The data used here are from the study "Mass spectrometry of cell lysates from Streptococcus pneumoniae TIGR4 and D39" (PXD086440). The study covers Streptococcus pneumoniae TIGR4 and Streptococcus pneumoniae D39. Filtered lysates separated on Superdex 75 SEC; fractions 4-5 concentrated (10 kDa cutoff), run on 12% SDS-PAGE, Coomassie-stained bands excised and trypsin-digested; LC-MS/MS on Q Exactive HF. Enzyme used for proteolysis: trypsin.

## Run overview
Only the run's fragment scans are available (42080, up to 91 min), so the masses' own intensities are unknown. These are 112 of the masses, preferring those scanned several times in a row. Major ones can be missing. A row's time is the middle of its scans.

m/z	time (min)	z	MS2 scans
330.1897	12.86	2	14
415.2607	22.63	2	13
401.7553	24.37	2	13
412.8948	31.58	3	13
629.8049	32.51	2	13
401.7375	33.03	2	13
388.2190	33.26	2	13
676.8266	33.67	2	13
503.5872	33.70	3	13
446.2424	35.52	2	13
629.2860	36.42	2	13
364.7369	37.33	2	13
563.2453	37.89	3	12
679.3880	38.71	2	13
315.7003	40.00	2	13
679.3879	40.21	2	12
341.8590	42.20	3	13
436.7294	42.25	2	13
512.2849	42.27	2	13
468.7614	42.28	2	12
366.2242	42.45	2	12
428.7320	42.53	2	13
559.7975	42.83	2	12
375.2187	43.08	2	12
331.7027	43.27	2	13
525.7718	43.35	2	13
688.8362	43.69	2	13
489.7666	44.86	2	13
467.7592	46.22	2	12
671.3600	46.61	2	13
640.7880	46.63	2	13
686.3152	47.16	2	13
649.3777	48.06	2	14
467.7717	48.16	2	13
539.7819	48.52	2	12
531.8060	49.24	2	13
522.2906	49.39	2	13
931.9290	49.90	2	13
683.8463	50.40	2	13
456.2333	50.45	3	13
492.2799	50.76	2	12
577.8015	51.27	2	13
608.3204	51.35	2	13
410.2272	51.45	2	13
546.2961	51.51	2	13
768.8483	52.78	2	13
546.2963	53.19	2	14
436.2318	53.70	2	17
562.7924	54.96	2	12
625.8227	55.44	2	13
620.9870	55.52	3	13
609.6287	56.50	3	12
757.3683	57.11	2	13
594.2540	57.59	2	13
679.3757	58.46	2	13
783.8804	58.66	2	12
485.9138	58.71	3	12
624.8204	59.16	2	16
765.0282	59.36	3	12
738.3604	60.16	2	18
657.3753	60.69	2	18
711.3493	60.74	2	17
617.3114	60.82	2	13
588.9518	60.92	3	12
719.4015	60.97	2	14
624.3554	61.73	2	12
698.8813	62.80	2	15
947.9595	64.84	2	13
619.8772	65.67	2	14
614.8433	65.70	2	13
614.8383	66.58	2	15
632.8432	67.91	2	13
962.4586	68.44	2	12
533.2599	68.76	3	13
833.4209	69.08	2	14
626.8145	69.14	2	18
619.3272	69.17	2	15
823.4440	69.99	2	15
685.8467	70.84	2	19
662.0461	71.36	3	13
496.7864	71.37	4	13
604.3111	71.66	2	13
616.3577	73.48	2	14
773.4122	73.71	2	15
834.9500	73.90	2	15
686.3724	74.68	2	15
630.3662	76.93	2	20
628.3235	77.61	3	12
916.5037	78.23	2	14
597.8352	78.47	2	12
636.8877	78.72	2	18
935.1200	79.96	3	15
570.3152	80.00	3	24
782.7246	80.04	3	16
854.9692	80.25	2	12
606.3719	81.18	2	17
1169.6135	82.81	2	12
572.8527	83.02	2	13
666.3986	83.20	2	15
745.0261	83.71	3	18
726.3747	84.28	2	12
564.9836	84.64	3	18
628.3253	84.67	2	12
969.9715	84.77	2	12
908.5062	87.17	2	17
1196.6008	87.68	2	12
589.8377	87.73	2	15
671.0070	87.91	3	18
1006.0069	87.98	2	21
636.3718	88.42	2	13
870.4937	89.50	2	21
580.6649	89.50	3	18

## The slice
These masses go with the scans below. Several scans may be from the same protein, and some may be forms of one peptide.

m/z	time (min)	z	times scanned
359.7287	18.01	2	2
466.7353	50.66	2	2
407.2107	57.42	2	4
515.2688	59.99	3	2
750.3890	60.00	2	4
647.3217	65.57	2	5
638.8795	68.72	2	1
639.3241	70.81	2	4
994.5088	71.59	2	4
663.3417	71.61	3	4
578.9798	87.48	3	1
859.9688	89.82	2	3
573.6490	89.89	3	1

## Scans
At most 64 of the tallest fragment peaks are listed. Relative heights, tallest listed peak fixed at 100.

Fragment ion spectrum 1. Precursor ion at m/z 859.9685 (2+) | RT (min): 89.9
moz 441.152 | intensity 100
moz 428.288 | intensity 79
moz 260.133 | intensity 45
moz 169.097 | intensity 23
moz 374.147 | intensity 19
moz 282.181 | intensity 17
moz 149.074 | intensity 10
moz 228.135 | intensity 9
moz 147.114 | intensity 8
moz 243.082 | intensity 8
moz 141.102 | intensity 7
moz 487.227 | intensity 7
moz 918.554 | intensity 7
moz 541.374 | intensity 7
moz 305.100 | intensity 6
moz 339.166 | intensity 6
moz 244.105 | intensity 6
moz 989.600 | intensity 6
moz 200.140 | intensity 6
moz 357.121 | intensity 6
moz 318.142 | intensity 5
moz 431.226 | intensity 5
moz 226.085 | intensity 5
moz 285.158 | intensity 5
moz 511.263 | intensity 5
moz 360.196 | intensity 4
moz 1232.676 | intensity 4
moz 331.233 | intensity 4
Ions assigned:
* 147.114 = y1 +K
* 331.233 = y3 +AI
* 428.288 = y4 +P
* 541.374 = y5 +I
* 918.554 = y8 +YTL
* 989.600 = y9 +A
* 374.147 = b3 +MQN
* 487.227 = b4 +L
* 243.082 = b2-NH3
* 357.121 = b3-NH3
* 282.181 = internal IPA
* 285.158 = internal NLG
Proposed peptides: {"MQNLGWAYTLIPAIK": "99%"}
Protein: PTS system, mannose/fructose/sorbose family protein, IID component (SPD_0262, A0A0H2ZQN6)

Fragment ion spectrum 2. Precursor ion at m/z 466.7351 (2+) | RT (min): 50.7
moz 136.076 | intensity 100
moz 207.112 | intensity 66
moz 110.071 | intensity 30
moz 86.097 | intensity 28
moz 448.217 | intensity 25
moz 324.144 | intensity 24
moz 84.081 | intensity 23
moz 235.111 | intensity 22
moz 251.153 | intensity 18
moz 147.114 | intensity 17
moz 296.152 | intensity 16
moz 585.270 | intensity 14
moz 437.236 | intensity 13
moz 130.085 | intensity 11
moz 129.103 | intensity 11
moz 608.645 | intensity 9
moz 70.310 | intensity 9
Ions assigned:
* 147.114 = y1 +K
* 448.217 = y3 +WD
* 585.270 = y4 +H
* 235.111 = b2 +AY
* 129.103 = y1-H2O
* 130.085 = y1-NH3
* 207.112 = a2
* 251.153 = internal IH
* 296.152 = internal HW-CO
* 324.144 = internal HW
* 84.081 = imm(K-NH3)
* 86.097 = imm(L/I)
* 110.071 = imm(H)
* 136.076 = imm(Y)
Proposed peptides: {"AYIHWDK": "98%"}
Protein: PTS system, mannose/fructose/sorbose family protein, IID component (SPD_0262, A0A0H2ZQN6)

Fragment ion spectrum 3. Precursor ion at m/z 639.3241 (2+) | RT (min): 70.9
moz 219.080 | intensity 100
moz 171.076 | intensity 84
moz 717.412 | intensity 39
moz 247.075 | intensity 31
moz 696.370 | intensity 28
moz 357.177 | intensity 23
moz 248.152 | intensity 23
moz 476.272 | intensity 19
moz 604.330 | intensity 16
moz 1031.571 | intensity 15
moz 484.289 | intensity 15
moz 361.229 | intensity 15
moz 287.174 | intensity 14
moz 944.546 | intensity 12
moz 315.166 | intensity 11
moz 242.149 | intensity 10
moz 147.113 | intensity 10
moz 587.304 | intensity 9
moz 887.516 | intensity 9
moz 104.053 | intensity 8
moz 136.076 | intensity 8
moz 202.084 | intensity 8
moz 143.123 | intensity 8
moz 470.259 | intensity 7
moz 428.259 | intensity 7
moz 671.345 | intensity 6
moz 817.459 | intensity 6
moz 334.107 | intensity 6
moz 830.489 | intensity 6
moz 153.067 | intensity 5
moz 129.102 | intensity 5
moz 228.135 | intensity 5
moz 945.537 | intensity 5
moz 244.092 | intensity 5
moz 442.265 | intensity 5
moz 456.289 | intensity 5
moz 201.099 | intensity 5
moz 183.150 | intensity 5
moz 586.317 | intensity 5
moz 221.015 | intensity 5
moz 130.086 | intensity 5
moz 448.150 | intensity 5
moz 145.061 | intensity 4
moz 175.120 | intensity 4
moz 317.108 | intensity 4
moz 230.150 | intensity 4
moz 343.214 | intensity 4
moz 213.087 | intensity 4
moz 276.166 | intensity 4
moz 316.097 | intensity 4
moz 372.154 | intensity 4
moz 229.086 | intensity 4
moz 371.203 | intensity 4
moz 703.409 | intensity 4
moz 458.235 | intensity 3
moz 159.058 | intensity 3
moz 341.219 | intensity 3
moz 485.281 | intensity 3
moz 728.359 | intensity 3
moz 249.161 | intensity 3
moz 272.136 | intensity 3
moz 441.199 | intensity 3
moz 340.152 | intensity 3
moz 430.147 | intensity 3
Ions assigned:
* 147.113 = y1 +K
* 476.272 = y4 +DIT
* 604.330 = y5 +Q
* 717.412 = y6 +L
* 830.489 = y7 +I
* 887.516 = y8 +G
* 944.546 = y9 +G
* 1031.571 = y10 +S
* 247.075 = b2 +DM
* 334.107 = b3 +S
* 448.150 = b5 +GG
* 129.102 = y1-H2O
* 130.086 = y1-NH3
* 230.150 = y2-H2O
* 586.317 = y5-H2O
* 587.304 = y5-NH3
* 316.097 = b3-H2O
* 219.080 = a2
* 145.061 = internal SG
* 202.084 = internal SGG
* 228.135 = internal GGI
* 242.149 = internal LQ
* 244.092 = internal QD
* 315.166 = internal SGGI
* 341.219 = internal GGIL
* 357.177 = internal LQD
* 470.259 = internal ILQD
* 104.053 = imm(M)
Proposed peptides: {"DMSGGILQDITK": "99%"}
Protein: PTS system, mannose/fructose/sorbose family protein, IID component (SPD_0262, A0A0H2ZQN6)

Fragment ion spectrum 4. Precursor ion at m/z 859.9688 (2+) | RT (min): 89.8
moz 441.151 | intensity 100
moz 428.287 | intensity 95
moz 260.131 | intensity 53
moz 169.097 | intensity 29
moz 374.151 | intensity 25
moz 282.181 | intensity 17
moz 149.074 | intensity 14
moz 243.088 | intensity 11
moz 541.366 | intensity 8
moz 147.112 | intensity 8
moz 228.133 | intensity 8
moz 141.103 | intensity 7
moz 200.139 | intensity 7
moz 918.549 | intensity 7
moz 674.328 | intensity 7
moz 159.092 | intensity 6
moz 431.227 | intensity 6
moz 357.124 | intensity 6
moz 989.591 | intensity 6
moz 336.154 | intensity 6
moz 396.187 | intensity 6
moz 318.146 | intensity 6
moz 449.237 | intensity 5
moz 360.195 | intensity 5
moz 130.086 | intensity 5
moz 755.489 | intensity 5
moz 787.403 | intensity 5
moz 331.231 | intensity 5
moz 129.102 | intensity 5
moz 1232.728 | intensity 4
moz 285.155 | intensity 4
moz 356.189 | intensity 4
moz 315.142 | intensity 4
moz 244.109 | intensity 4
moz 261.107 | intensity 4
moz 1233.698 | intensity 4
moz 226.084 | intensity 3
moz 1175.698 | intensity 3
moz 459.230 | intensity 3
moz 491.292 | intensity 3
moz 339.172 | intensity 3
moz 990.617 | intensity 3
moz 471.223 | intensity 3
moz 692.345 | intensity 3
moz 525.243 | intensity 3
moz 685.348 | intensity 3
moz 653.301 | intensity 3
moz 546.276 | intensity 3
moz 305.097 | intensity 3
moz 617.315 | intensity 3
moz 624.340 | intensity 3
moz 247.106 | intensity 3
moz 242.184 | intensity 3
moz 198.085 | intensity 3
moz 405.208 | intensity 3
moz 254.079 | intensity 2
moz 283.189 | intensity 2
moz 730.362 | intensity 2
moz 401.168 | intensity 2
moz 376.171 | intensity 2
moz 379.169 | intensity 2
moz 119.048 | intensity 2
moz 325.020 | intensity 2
Same precursor as scan 1 and at about the same time. Recurring here: that scan's b3, y1, y3, y4, y5, y8 and y9.
Ions assigned:
* 147.112 = y1 +K
* 331.231 = y3 +AI
* 428.287 = y4 +P
* 541.366 = y5 +I
* 755.489 = y7 +TL
* 918.549 = y8 +Y
* 989.591 = y9 +A
* 1175.698 = y10 +W
* 1232.728 = y11 +G
* 374.151 = b3 +MQN
* 129.102 = y1-H2O
* 130.086 = y1-NH3
* 242.184 = y2-H2O
* 357.124 = b3-NH3
* 282.181 = internal IPA
* 285.155 = internal NLG
* 315.142 = internal GWA
* 318.146 = internal AYT-H2O
* 336.154 = internal AYT
* 356.189 = internal QNL
* 449.237 = internal AYTL
* 159.092 = imm(W)
Proposed peptides: {"MQNLGWAYTLIPAIK": "99%"}
Protein: PTS system, mannose/fructose/sorbose family protein, IID component (SPD_0262, A0A0H2ZQN6)

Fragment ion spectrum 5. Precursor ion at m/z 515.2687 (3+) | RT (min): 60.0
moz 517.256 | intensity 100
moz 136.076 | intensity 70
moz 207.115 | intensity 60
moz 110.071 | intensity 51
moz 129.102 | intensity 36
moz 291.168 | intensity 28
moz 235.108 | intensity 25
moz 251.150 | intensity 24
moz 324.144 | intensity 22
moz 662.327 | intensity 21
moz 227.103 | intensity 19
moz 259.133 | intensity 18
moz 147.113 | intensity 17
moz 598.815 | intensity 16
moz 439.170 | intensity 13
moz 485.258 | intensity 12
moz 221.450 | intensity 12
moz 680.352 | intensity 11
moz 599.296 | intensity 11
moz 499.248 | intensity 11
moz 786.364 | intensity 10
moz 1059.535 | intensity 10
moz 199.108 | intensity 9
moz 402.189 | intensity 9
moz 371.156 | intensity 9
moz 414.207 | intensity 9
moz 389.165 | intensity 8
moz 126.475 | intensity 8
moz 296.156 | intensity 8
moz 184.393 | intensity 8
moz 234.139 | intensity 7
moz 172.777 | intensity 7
Compared with scan 2, this peptide measures about 611.33 Da heavier. Shared peaks include scan 2's b2 and y1. Moved by the same mass: scan 2's y3 to 1059.535 (y9 here).
Ions assigned:
* 147.113 = y1 +K
* 291.168 = y3 +GS
* 517.256 = y5 +PE
* 259.133 = y5²⁺
* 1059.535 = y9
* 598.815 = y10²⁺ +H
* 235.108 = b2 +AY
* 485.258 = b4 +IH
* 786.364 = b6 +WD
* 129.102 = y1-H2O
* 499.248 = y5-H2O
* 207.115 = a2
* 199.108 = internal PE-CO
* 227.103 = internal PE
* 251.150 = internal IH
* 324.144 = internal HW
* 371.156 = internal PEGS
* 439.170 = internal HWD
* 110.071 = imm(H)
* 136.076 = imm(Y)
Proposed peptides: {"AYIHWDKLPEGSK": "99%"}
Protein: PTS system, mannose/fructose/sorbose family protein, IID component (SPD_0262, A0A0H2ZQN6)

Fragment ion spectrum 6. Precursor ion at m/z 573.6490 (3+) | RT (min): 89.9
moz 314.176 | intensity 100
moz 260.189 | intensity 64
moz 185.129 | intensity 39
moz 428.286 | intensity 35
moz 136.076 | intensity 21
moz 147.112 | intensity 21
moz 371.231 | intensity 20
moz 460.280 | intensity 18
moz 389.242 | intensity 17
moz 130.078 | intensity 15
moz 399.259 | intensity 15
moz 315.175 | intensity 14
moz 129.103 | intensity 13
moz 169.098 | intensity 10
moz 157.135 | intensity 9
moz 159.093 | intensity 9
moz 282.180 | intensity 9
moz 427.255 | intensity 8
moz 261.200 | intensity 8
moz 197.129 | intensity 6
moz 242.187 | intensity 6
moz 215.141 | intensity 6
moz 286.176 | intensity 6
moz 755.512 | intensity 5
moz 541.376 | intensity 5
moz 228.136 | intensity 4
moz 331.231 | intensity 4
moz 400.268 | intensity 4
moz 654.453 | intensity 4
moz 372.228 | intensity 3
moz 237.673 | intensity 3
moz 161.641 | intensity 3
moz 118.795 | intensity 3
Same neutral mass as scan 4, at another charge and at about the same time. Recurring here: that scan's y1, y3, y4 and y5.
Ions assigned:
* 147.112 = y1 +K
* 331.231 = y3 +AI
* 428.286 = y4 +P
* 541.376 = y5 +I
* 654.453 = y6 +L
* 755.512 = y7 +T
* 129.103 = y1-H2O
* 242.187 = y2-H2O
* 282.180 = internal IPA
* 136.076 = imm(Y)
* 159.093 = imm(W)
Proposed peptides: {"MQNLGWAYTLIPAIK": "90%"}
Protein: PTS system, mannose/fructose/sorbose family protein, IID component (SPD_0262, A0A0H2ZQN6)

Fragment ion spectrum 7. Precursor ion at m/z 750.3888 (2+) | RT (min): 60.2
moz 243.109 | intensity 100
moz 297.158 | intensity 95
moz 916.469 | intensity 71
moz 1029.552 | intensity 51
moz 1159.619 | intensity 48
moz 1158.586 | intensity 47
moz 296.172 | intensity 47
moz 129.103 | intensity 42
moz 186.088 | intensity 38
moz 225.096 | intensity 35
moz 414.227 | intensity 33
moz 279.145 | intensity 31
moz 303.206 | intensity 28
Ions assigned:
* 303.206 = y3 +GVK
* 916.469 = y9
* 1029.552 = y10 +I
* 1158.586 = y11 +E
* 186.088 = b2 +AN
* 243.109 = b3 +G
* 129.103 = y1-H2O
* 414.227 = y4-NH3
* 225.096 = b3-H2O
Proposed peptides: {"ANGVEIDDAAIQGVK": "90%"}
Protein: PTS system, mannose/fructose/sorbose family protein, IID component (SPD_0262, A0A0H2ZQN6)

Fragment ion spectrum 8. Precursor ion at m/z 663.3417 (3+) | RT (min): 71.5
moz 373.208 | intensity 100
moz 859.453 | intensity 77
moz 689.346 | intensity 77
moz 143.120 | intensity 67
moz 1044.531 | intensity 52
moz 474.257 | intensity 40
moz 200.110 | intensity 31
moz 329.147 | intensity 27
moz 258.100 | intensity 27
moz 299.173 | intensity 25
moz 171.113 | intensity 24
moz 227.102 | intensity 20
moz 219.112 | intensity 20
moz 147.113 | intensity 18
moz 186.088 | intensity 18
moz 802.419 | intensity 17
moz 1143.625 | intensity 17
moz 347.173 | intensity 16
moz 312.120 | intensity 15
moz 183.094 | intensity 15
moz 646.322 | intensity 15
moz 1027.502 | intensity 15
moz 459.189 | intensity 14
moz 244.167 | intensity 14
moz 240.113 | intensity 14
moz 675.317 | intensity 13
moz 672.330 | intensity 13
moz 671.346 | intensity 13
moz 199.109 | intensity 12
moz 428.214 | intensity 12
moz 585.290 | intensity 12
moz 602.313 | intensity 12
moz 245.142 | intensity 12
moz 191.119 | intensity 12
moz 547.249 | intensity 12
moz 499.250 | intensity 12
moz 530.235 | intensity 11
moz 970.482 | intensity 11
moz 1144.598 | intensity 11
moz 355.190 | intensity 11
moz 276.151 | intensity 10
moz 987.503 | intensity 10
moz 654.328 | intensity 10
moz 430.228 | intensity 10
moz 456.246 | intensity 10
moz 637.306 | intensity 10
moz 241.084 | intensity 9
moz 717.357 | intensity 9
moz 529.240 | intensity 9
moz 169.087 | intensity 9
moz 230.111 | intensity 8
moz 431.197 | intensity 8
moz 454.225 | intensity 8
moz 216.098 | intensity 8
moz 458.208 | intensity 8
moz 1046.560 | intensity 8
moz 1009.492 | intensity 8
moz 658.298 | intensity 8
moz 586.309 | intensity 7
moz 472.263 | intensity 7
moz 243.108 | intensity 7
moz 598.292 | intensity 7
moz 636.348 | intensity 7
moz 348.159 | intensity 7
Ions assigned:
* 147.113 = y1 +K
* 276.151 = y2 +E
* 373.208 = y3 +P
* 474.257 = y4 +T
* 602.313 = y5 +Q
* 689.346 = y6 +S
* 802.419 = y7 +L
* 859.453 = y8 +G
* 430.228 = y8²⁺
* 987.503 = y9 +Q
* 1044.531 = y10 +G
* 171.113 = b2 +GI
* 299.173 = b3 +Q
* 428.214 = b4 +E
* 499.250 = b5 +A
* 646.322 = b6 +F
* 717.357 = b7 +A
* 456.246 = y4-H2O
* 585.290 = y5-NH3
* 970.482 = y9-NH3
* 1027.502 = y10-NH3
* 143.120 = a2
* 186.088 = internal GQ
* 191.119 = internal AF-CO
* 199.109 = internal TP
* 216.098 = internal SQ
* 219.112 = internal AF
* 227.102 = internal PE
* 230.111 = internal QT
* 243.108 = internal GQG
* 329.147 = internal QEA
* 347.173 = internal FAQ
Proposed peptides: {"GIQEAFAQVGQGLSQTPEK": "99%"}
Protein: PTS system, mannose/fructose/sorbose family protein, IID component (SPD_0262, A0A0H2ZQN6)

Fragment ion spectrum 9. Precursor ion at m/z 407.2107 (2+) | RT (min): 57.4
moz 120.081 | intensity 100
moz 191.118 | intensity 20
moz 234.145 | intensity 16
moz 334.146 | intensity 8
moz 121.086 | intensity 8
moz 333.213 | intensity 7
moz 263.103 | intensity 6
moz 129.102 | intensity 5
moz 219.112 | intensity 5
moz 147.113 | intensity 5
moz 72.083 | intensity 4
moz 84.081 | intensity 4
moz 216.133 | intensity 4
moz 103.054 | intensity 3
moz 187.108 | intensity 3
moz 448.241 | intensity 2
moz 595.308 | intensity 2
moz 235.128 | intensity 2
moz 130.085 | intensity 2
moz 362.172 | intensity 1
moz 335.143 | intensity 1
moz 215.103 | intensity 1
Ions assigned:
* 147.113 = y1 +K
* 234.145 = y2 +S
* 333.213 = y3 +V
* 448.241 = y4 +D
* 595.308 = y5 +F
* 219.112 = b2 +FA
* 129.102 = y1-H2O
* 130.085 = y1-NH3
* 216.133 = y2-H2O
* 191.118 = a2
* 187.108 = internal VS
* 215.103 = internal DV
* 263.103 = internal FD
* 362.172 = internal FDV
* 84.081 = imm(K-NH3)
* 120.081 = imm(F)
* 121.086 = imm(F) iso1
Proposed peptides: {"FAFDVSK": "99%"}
Protein: PTS system, mannose/fructose/sorbose family protein, IID component (SPD_0262, A0A0H2ZQN6)

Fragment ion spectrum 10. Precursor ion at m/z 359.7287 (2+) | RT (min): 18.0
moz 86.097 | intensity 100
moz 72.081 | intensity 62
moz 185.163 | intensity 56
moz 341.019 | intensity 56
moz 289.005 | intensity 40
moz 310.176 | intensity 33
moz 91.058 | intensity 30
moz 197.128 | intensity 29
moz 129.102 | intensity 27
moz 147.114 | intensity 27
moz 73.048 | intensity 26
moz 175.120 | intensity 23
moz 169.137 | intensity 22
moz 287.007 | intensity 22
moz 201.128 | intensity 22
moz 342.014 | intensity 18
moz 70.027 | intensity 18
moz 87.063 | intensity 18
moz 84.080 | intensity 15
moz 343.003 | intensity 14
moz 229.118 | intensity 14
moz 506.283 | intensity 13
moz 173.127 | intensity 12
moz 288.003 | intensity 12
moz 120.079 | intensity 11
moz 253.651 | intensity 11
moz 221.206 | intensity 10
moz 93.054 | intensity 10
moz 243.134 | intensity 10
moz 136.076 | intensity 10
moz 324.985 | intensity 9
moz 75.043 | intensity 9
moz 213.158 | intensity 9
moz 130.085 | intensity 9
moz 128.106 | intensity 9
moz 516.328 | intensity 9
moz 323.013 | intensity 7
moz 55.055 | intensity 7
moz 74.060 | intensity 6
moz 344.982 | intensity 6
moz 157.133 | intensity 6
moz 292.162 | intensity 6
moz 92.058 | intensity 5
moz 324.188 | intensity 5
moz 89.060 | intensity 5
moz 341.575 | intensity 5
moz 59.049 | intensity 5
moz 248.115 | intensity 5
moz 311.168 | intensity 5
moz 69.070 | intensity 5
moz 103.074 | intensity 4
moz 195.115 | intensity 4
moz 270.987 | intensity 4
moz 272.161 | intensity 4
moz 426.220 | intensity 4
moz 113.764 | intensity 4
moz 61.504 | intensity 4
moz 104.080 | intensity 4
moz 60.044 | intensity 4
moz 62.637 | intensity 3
Ions assigned: none made
Proposed peptides: no reliable match

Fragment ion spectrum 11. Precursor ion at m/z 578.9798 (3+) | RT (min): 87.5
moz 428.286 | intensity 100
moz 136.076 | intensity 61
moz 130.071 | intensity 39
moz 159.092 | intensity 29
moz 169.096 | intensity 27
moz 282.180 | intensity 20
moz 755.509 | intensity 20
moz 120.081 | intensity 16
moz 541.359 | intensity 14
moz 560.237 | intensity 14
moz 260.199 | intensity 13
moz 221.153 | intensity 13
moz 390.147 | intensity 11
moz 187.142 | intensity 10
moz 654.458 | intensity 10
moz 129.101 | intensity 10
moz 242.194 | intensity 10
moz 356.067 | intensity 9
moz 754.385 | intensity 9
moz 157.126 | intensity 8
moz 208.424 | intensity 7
Relative to scan 6, this peptide measures about 15.99 Da heavier. Recurring here: scan 6's y4, y6 and y7.
Ions assigned:
* 260.199 = y2 +IK
* 428.286 = y4 +PA
* 654.458 = y6 +LI
* 755.509 = y7 +T
* 390.147 = b3 +M[Oxidation]QN
* 136.076 = imm(Y)
* 159.092 = imm(W)
Proposed peptides: {"M[Oxidation]QNLGWAYTLIPAIK": "90%"}
Protein: PTS system, mannose/fructose/sorbose family protein, IID component (SPD_0262, A0A0H2ZQN6)

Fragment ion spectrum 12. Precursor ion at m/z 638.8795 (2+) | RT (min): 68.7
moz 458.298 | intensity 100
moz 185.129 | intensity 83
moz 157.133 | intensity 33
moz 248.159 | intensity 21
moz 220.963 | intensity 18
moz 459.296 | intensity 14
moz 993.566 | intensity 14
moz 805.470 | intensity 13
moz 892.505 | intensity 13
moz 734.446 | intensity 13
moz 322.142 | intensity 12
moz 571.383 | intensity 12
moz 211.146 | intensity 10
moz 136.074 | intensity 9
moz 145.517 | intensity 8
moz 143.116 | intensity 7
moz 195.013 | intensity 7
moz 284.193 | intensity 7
Ions assigned:
* 248.159 = y2 +TK
* 458.298 = y4 +PL
* 571.383 = y5 +L
* 734.446 = y6 +Y
* 805.470 = y7 +A
* 892.505 = y8 +S
* 993.566 = y9 +T
* 185.129 = b2 +IA
* 284.193 = b3 +V
* 157.133 = a2
* 211.146 = internal LP
* 322.142 = internal SAY
* 136.074 = imm(Y)
Proposed peptides: {"IAVTSAYLPLTK": "99%"}
Protein: Diadenylate cyclase (dacA, A0A0H2ZPG9)

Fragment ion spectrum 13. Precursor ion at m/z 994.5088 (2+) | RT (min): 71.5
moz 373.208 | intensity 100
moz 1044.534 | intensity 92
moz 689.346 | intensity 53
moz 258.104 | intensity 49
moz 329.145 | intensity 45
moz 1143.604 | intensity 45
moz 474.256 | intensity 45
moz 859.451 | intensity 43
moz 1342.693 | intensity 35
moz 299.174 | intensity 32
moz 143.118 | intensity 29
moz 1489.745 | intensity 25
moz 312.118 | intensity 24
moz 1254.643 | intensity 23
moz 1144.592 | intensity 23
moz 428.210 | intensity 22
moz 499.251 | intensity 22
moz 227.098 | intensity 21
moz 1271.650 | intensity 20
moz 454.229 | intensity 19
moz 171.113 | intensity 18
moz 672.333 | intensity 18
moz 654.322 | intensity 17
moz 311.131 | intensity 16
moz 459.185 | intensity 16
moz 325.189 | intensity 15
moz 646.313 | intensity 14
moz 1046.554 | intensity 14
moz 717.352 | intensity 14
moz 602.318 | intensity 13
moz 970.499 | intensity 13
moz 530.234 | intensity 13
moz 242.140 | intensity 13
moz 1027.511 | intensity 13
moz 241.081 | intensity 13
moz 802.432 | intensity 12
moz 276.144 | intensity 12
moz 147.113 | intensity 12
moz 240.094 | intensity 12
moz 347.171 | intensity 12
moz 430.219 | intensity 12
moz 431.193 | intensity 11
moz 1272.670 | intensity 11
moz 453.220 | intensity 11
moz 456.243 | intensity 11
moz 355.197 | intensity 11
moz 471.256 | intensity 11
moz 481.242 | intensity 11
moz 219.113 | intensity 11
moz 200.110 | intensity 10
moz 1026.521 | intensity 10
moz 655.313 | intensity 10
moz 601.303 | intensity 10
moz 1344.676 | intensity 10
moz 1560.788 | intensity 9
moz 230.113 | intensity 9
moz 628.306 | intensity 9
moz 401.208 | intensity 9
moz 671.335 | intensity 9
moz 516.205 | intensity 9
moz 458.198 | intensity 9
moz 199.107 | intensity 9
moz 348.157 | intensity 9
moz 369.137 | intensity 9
The same neutral mass as scan 8, at another charge and at about the same time. Recurring here: that scan's y1, y3, y4, y5, y6, y7, y8 and y10.
Ions assigned:
* 147.113 = y1 +K
* 373.208 = y3 +PE
* 474.256 = y4 +T
* 602.318 = y5 +Q
* 689.346 = y6 +S
* 802.432 = y7 +L
* 859.451 = y8 +G
* 1044.534 = y10 +GQ
* 1143.604 = y11 +V
* 1271.650 = y12 +Q
* 1342.693 = y13 +A
* 1489.745 = y14 +F
* 1560.788 = y15 +A
* 171.113 = b2 +GI
* 299.174 = b3 +Q
* 428.210 = b4 +E
* 499.251 = b5 +A
* 646.313 = b6 +F
* 717.352 = b7 +A
* 355.197 = y3-H2O
* 456.243 = y4-H2O
* 671.335 = y6-H2O
* 672.333 = y6-NH3
* 970.499 = y9-NH3
* 1026.521 = y10-H2O
* 1027.511 = y10-NH3
* 1254.643 = y12-NH3
* 481.242 = b5-H2O
* 628.306 = b6-H2O
* 143.118 = a2
* 471.256 = a5
* 199.107 = internal TP
* 219.113 = internal AF
* 230.113 = internal QT
* 329.145 = internal QEA
* 347.171 = internal FAQ
* 348.157 = internal EAF
Proposed peptides: {"GIQEAFAQVGQGLSQTPEK": "99%"}
Protein: PTS system, mannose/fructose/sorbose family protein, IID component (SPD_0262, A0A0H2ZQN6)

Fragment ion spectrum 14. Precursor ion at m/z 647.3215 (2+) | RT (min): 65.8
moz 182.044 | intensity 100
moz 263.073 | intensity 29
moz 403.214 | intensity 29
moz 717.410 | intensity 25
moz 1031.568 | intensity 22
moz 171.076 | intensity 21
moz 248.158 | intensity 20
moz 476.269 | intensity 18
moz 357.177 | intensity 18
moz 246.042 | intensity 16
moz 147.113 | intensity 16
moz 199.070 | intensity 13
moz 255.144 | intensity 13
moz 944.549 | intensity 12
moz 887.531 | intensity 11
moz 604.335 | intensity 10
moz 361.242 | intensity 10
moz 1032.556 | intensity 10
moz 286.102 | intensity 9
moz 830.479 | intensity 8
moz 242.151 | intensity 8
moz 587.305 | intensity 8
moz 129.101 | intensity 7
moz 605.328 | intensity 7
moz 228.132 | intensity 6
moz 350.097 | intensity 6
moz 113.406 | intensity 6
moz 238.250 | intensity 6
Relative to scan 3, the neutral mass is about 15.99 Da heavier. The peaks in common include scan 3's y1, y4, y5, y6, y8, y9 and y10. Shifted by that mass: that scan's b2 to 263.073, b3 to 350.097.
Ions assigned:
* 147.113 = y1 +K
* 248.158 = y2 +T
* 361.242 = y3 +I
* 476.269 = y4 +D
* 604.335 = y5 +Q
* 717.410 = y6 +L
* 887.531 = y8 +GI
* 944.549 = y9 +G
* 1031.568 = y10 +S
* 263.073 = b2 +DM[Oxidation]
* 350.097 = b3 +S
* 129.101 = y1-H2O
* 587.305 = y5-NH3
* 199.070 = b2-CH4SO
* 286.102 = b3-CH4SO
* 228.132 = internal GGI
* 242.151 = internal LQ
* 357.177 = internal LQD
Proposed peptides: {"DM[Oxidation]SGGILQDITK": "99%"}
Protein: PTS system, mannose/fructose/sorbose family protein, IID component (SPD_0262, A0A0H2ZQN6)

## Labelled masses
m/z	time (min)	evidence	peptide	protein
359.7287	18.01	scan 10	no label	-
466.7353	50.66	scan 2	AYIHWDK	PTS system, mannose/fructose/sorbose family protein, IID component (A0A0H2ZQN6)
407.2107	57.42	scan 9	FAFDVSK	PTS system, mannose/fructose/sorbose family protein, IID component (A0A0H2ZQN6)
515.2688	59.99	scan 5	AYIHWDKLPEGSK	PTS system, mannose/fructose/sorbose family protein, IID component (A0A0H2ZQN6)
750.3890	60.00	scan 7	ANGVEIDDAAIQGVK	PTS system, mannose/fructose/sorbose family protein, IID component (A0A0H2ZQN6)
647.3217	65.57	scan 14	DM[Oxidation]SGGILQDITK	PTS system, mannose/fructose/sorbose family protein, IID component (A0A0H2ZQN6)
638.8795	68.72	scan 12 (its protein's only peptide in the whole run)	IAVTSAYLPLTK	dacA (rests on one peptide)
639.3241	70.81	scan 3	DMSGGILQDITK	PTS system, mannose/fructose/sorbose family protein, IID component (A0A0H2ZQN6)
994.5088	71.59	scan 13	GIQEAFAQVGQGLSQTPEK	PTS system, mannose/fructose/sorbose family protein, IID component (A0A0H2ZQN6)
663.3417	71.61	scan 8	GIQEAFAQVGQGLSQTPEK	PTS system, mannose/fructose/sorbose family protein, IID component (A0A0H2ZQN6)
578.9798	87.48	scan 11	M[Oxidation]QNLGWAYTLIPAIK	PTS system, mannose/fructose/sorbose family protein, IID component (A0A0H2ZQN6)
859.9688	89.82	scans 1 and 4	MQNLGWAYTLIPAIK	PTS system, mannose/fructose/sorbose family protein, IID component (A0A0H2ZQN6)
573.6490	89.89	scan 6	MQNLGWAYTLIPAIK	PTS system, mannose/fructose/sorbose family protein, IID component (A0A0H2ZQN6)

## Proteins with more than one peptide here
- Scans 1, 2, 3, 4, 5, 6, 7, 8, 9, 11, 13 and 14: 7 peptides of PTS system, mannose/fructose/sorbose family protein, IID component (SPD_0262, A0A0H2ZQN6). These scans cover residues 31-45, 87-101, 172-183, 205-211 and 218-249 of its 303 residues.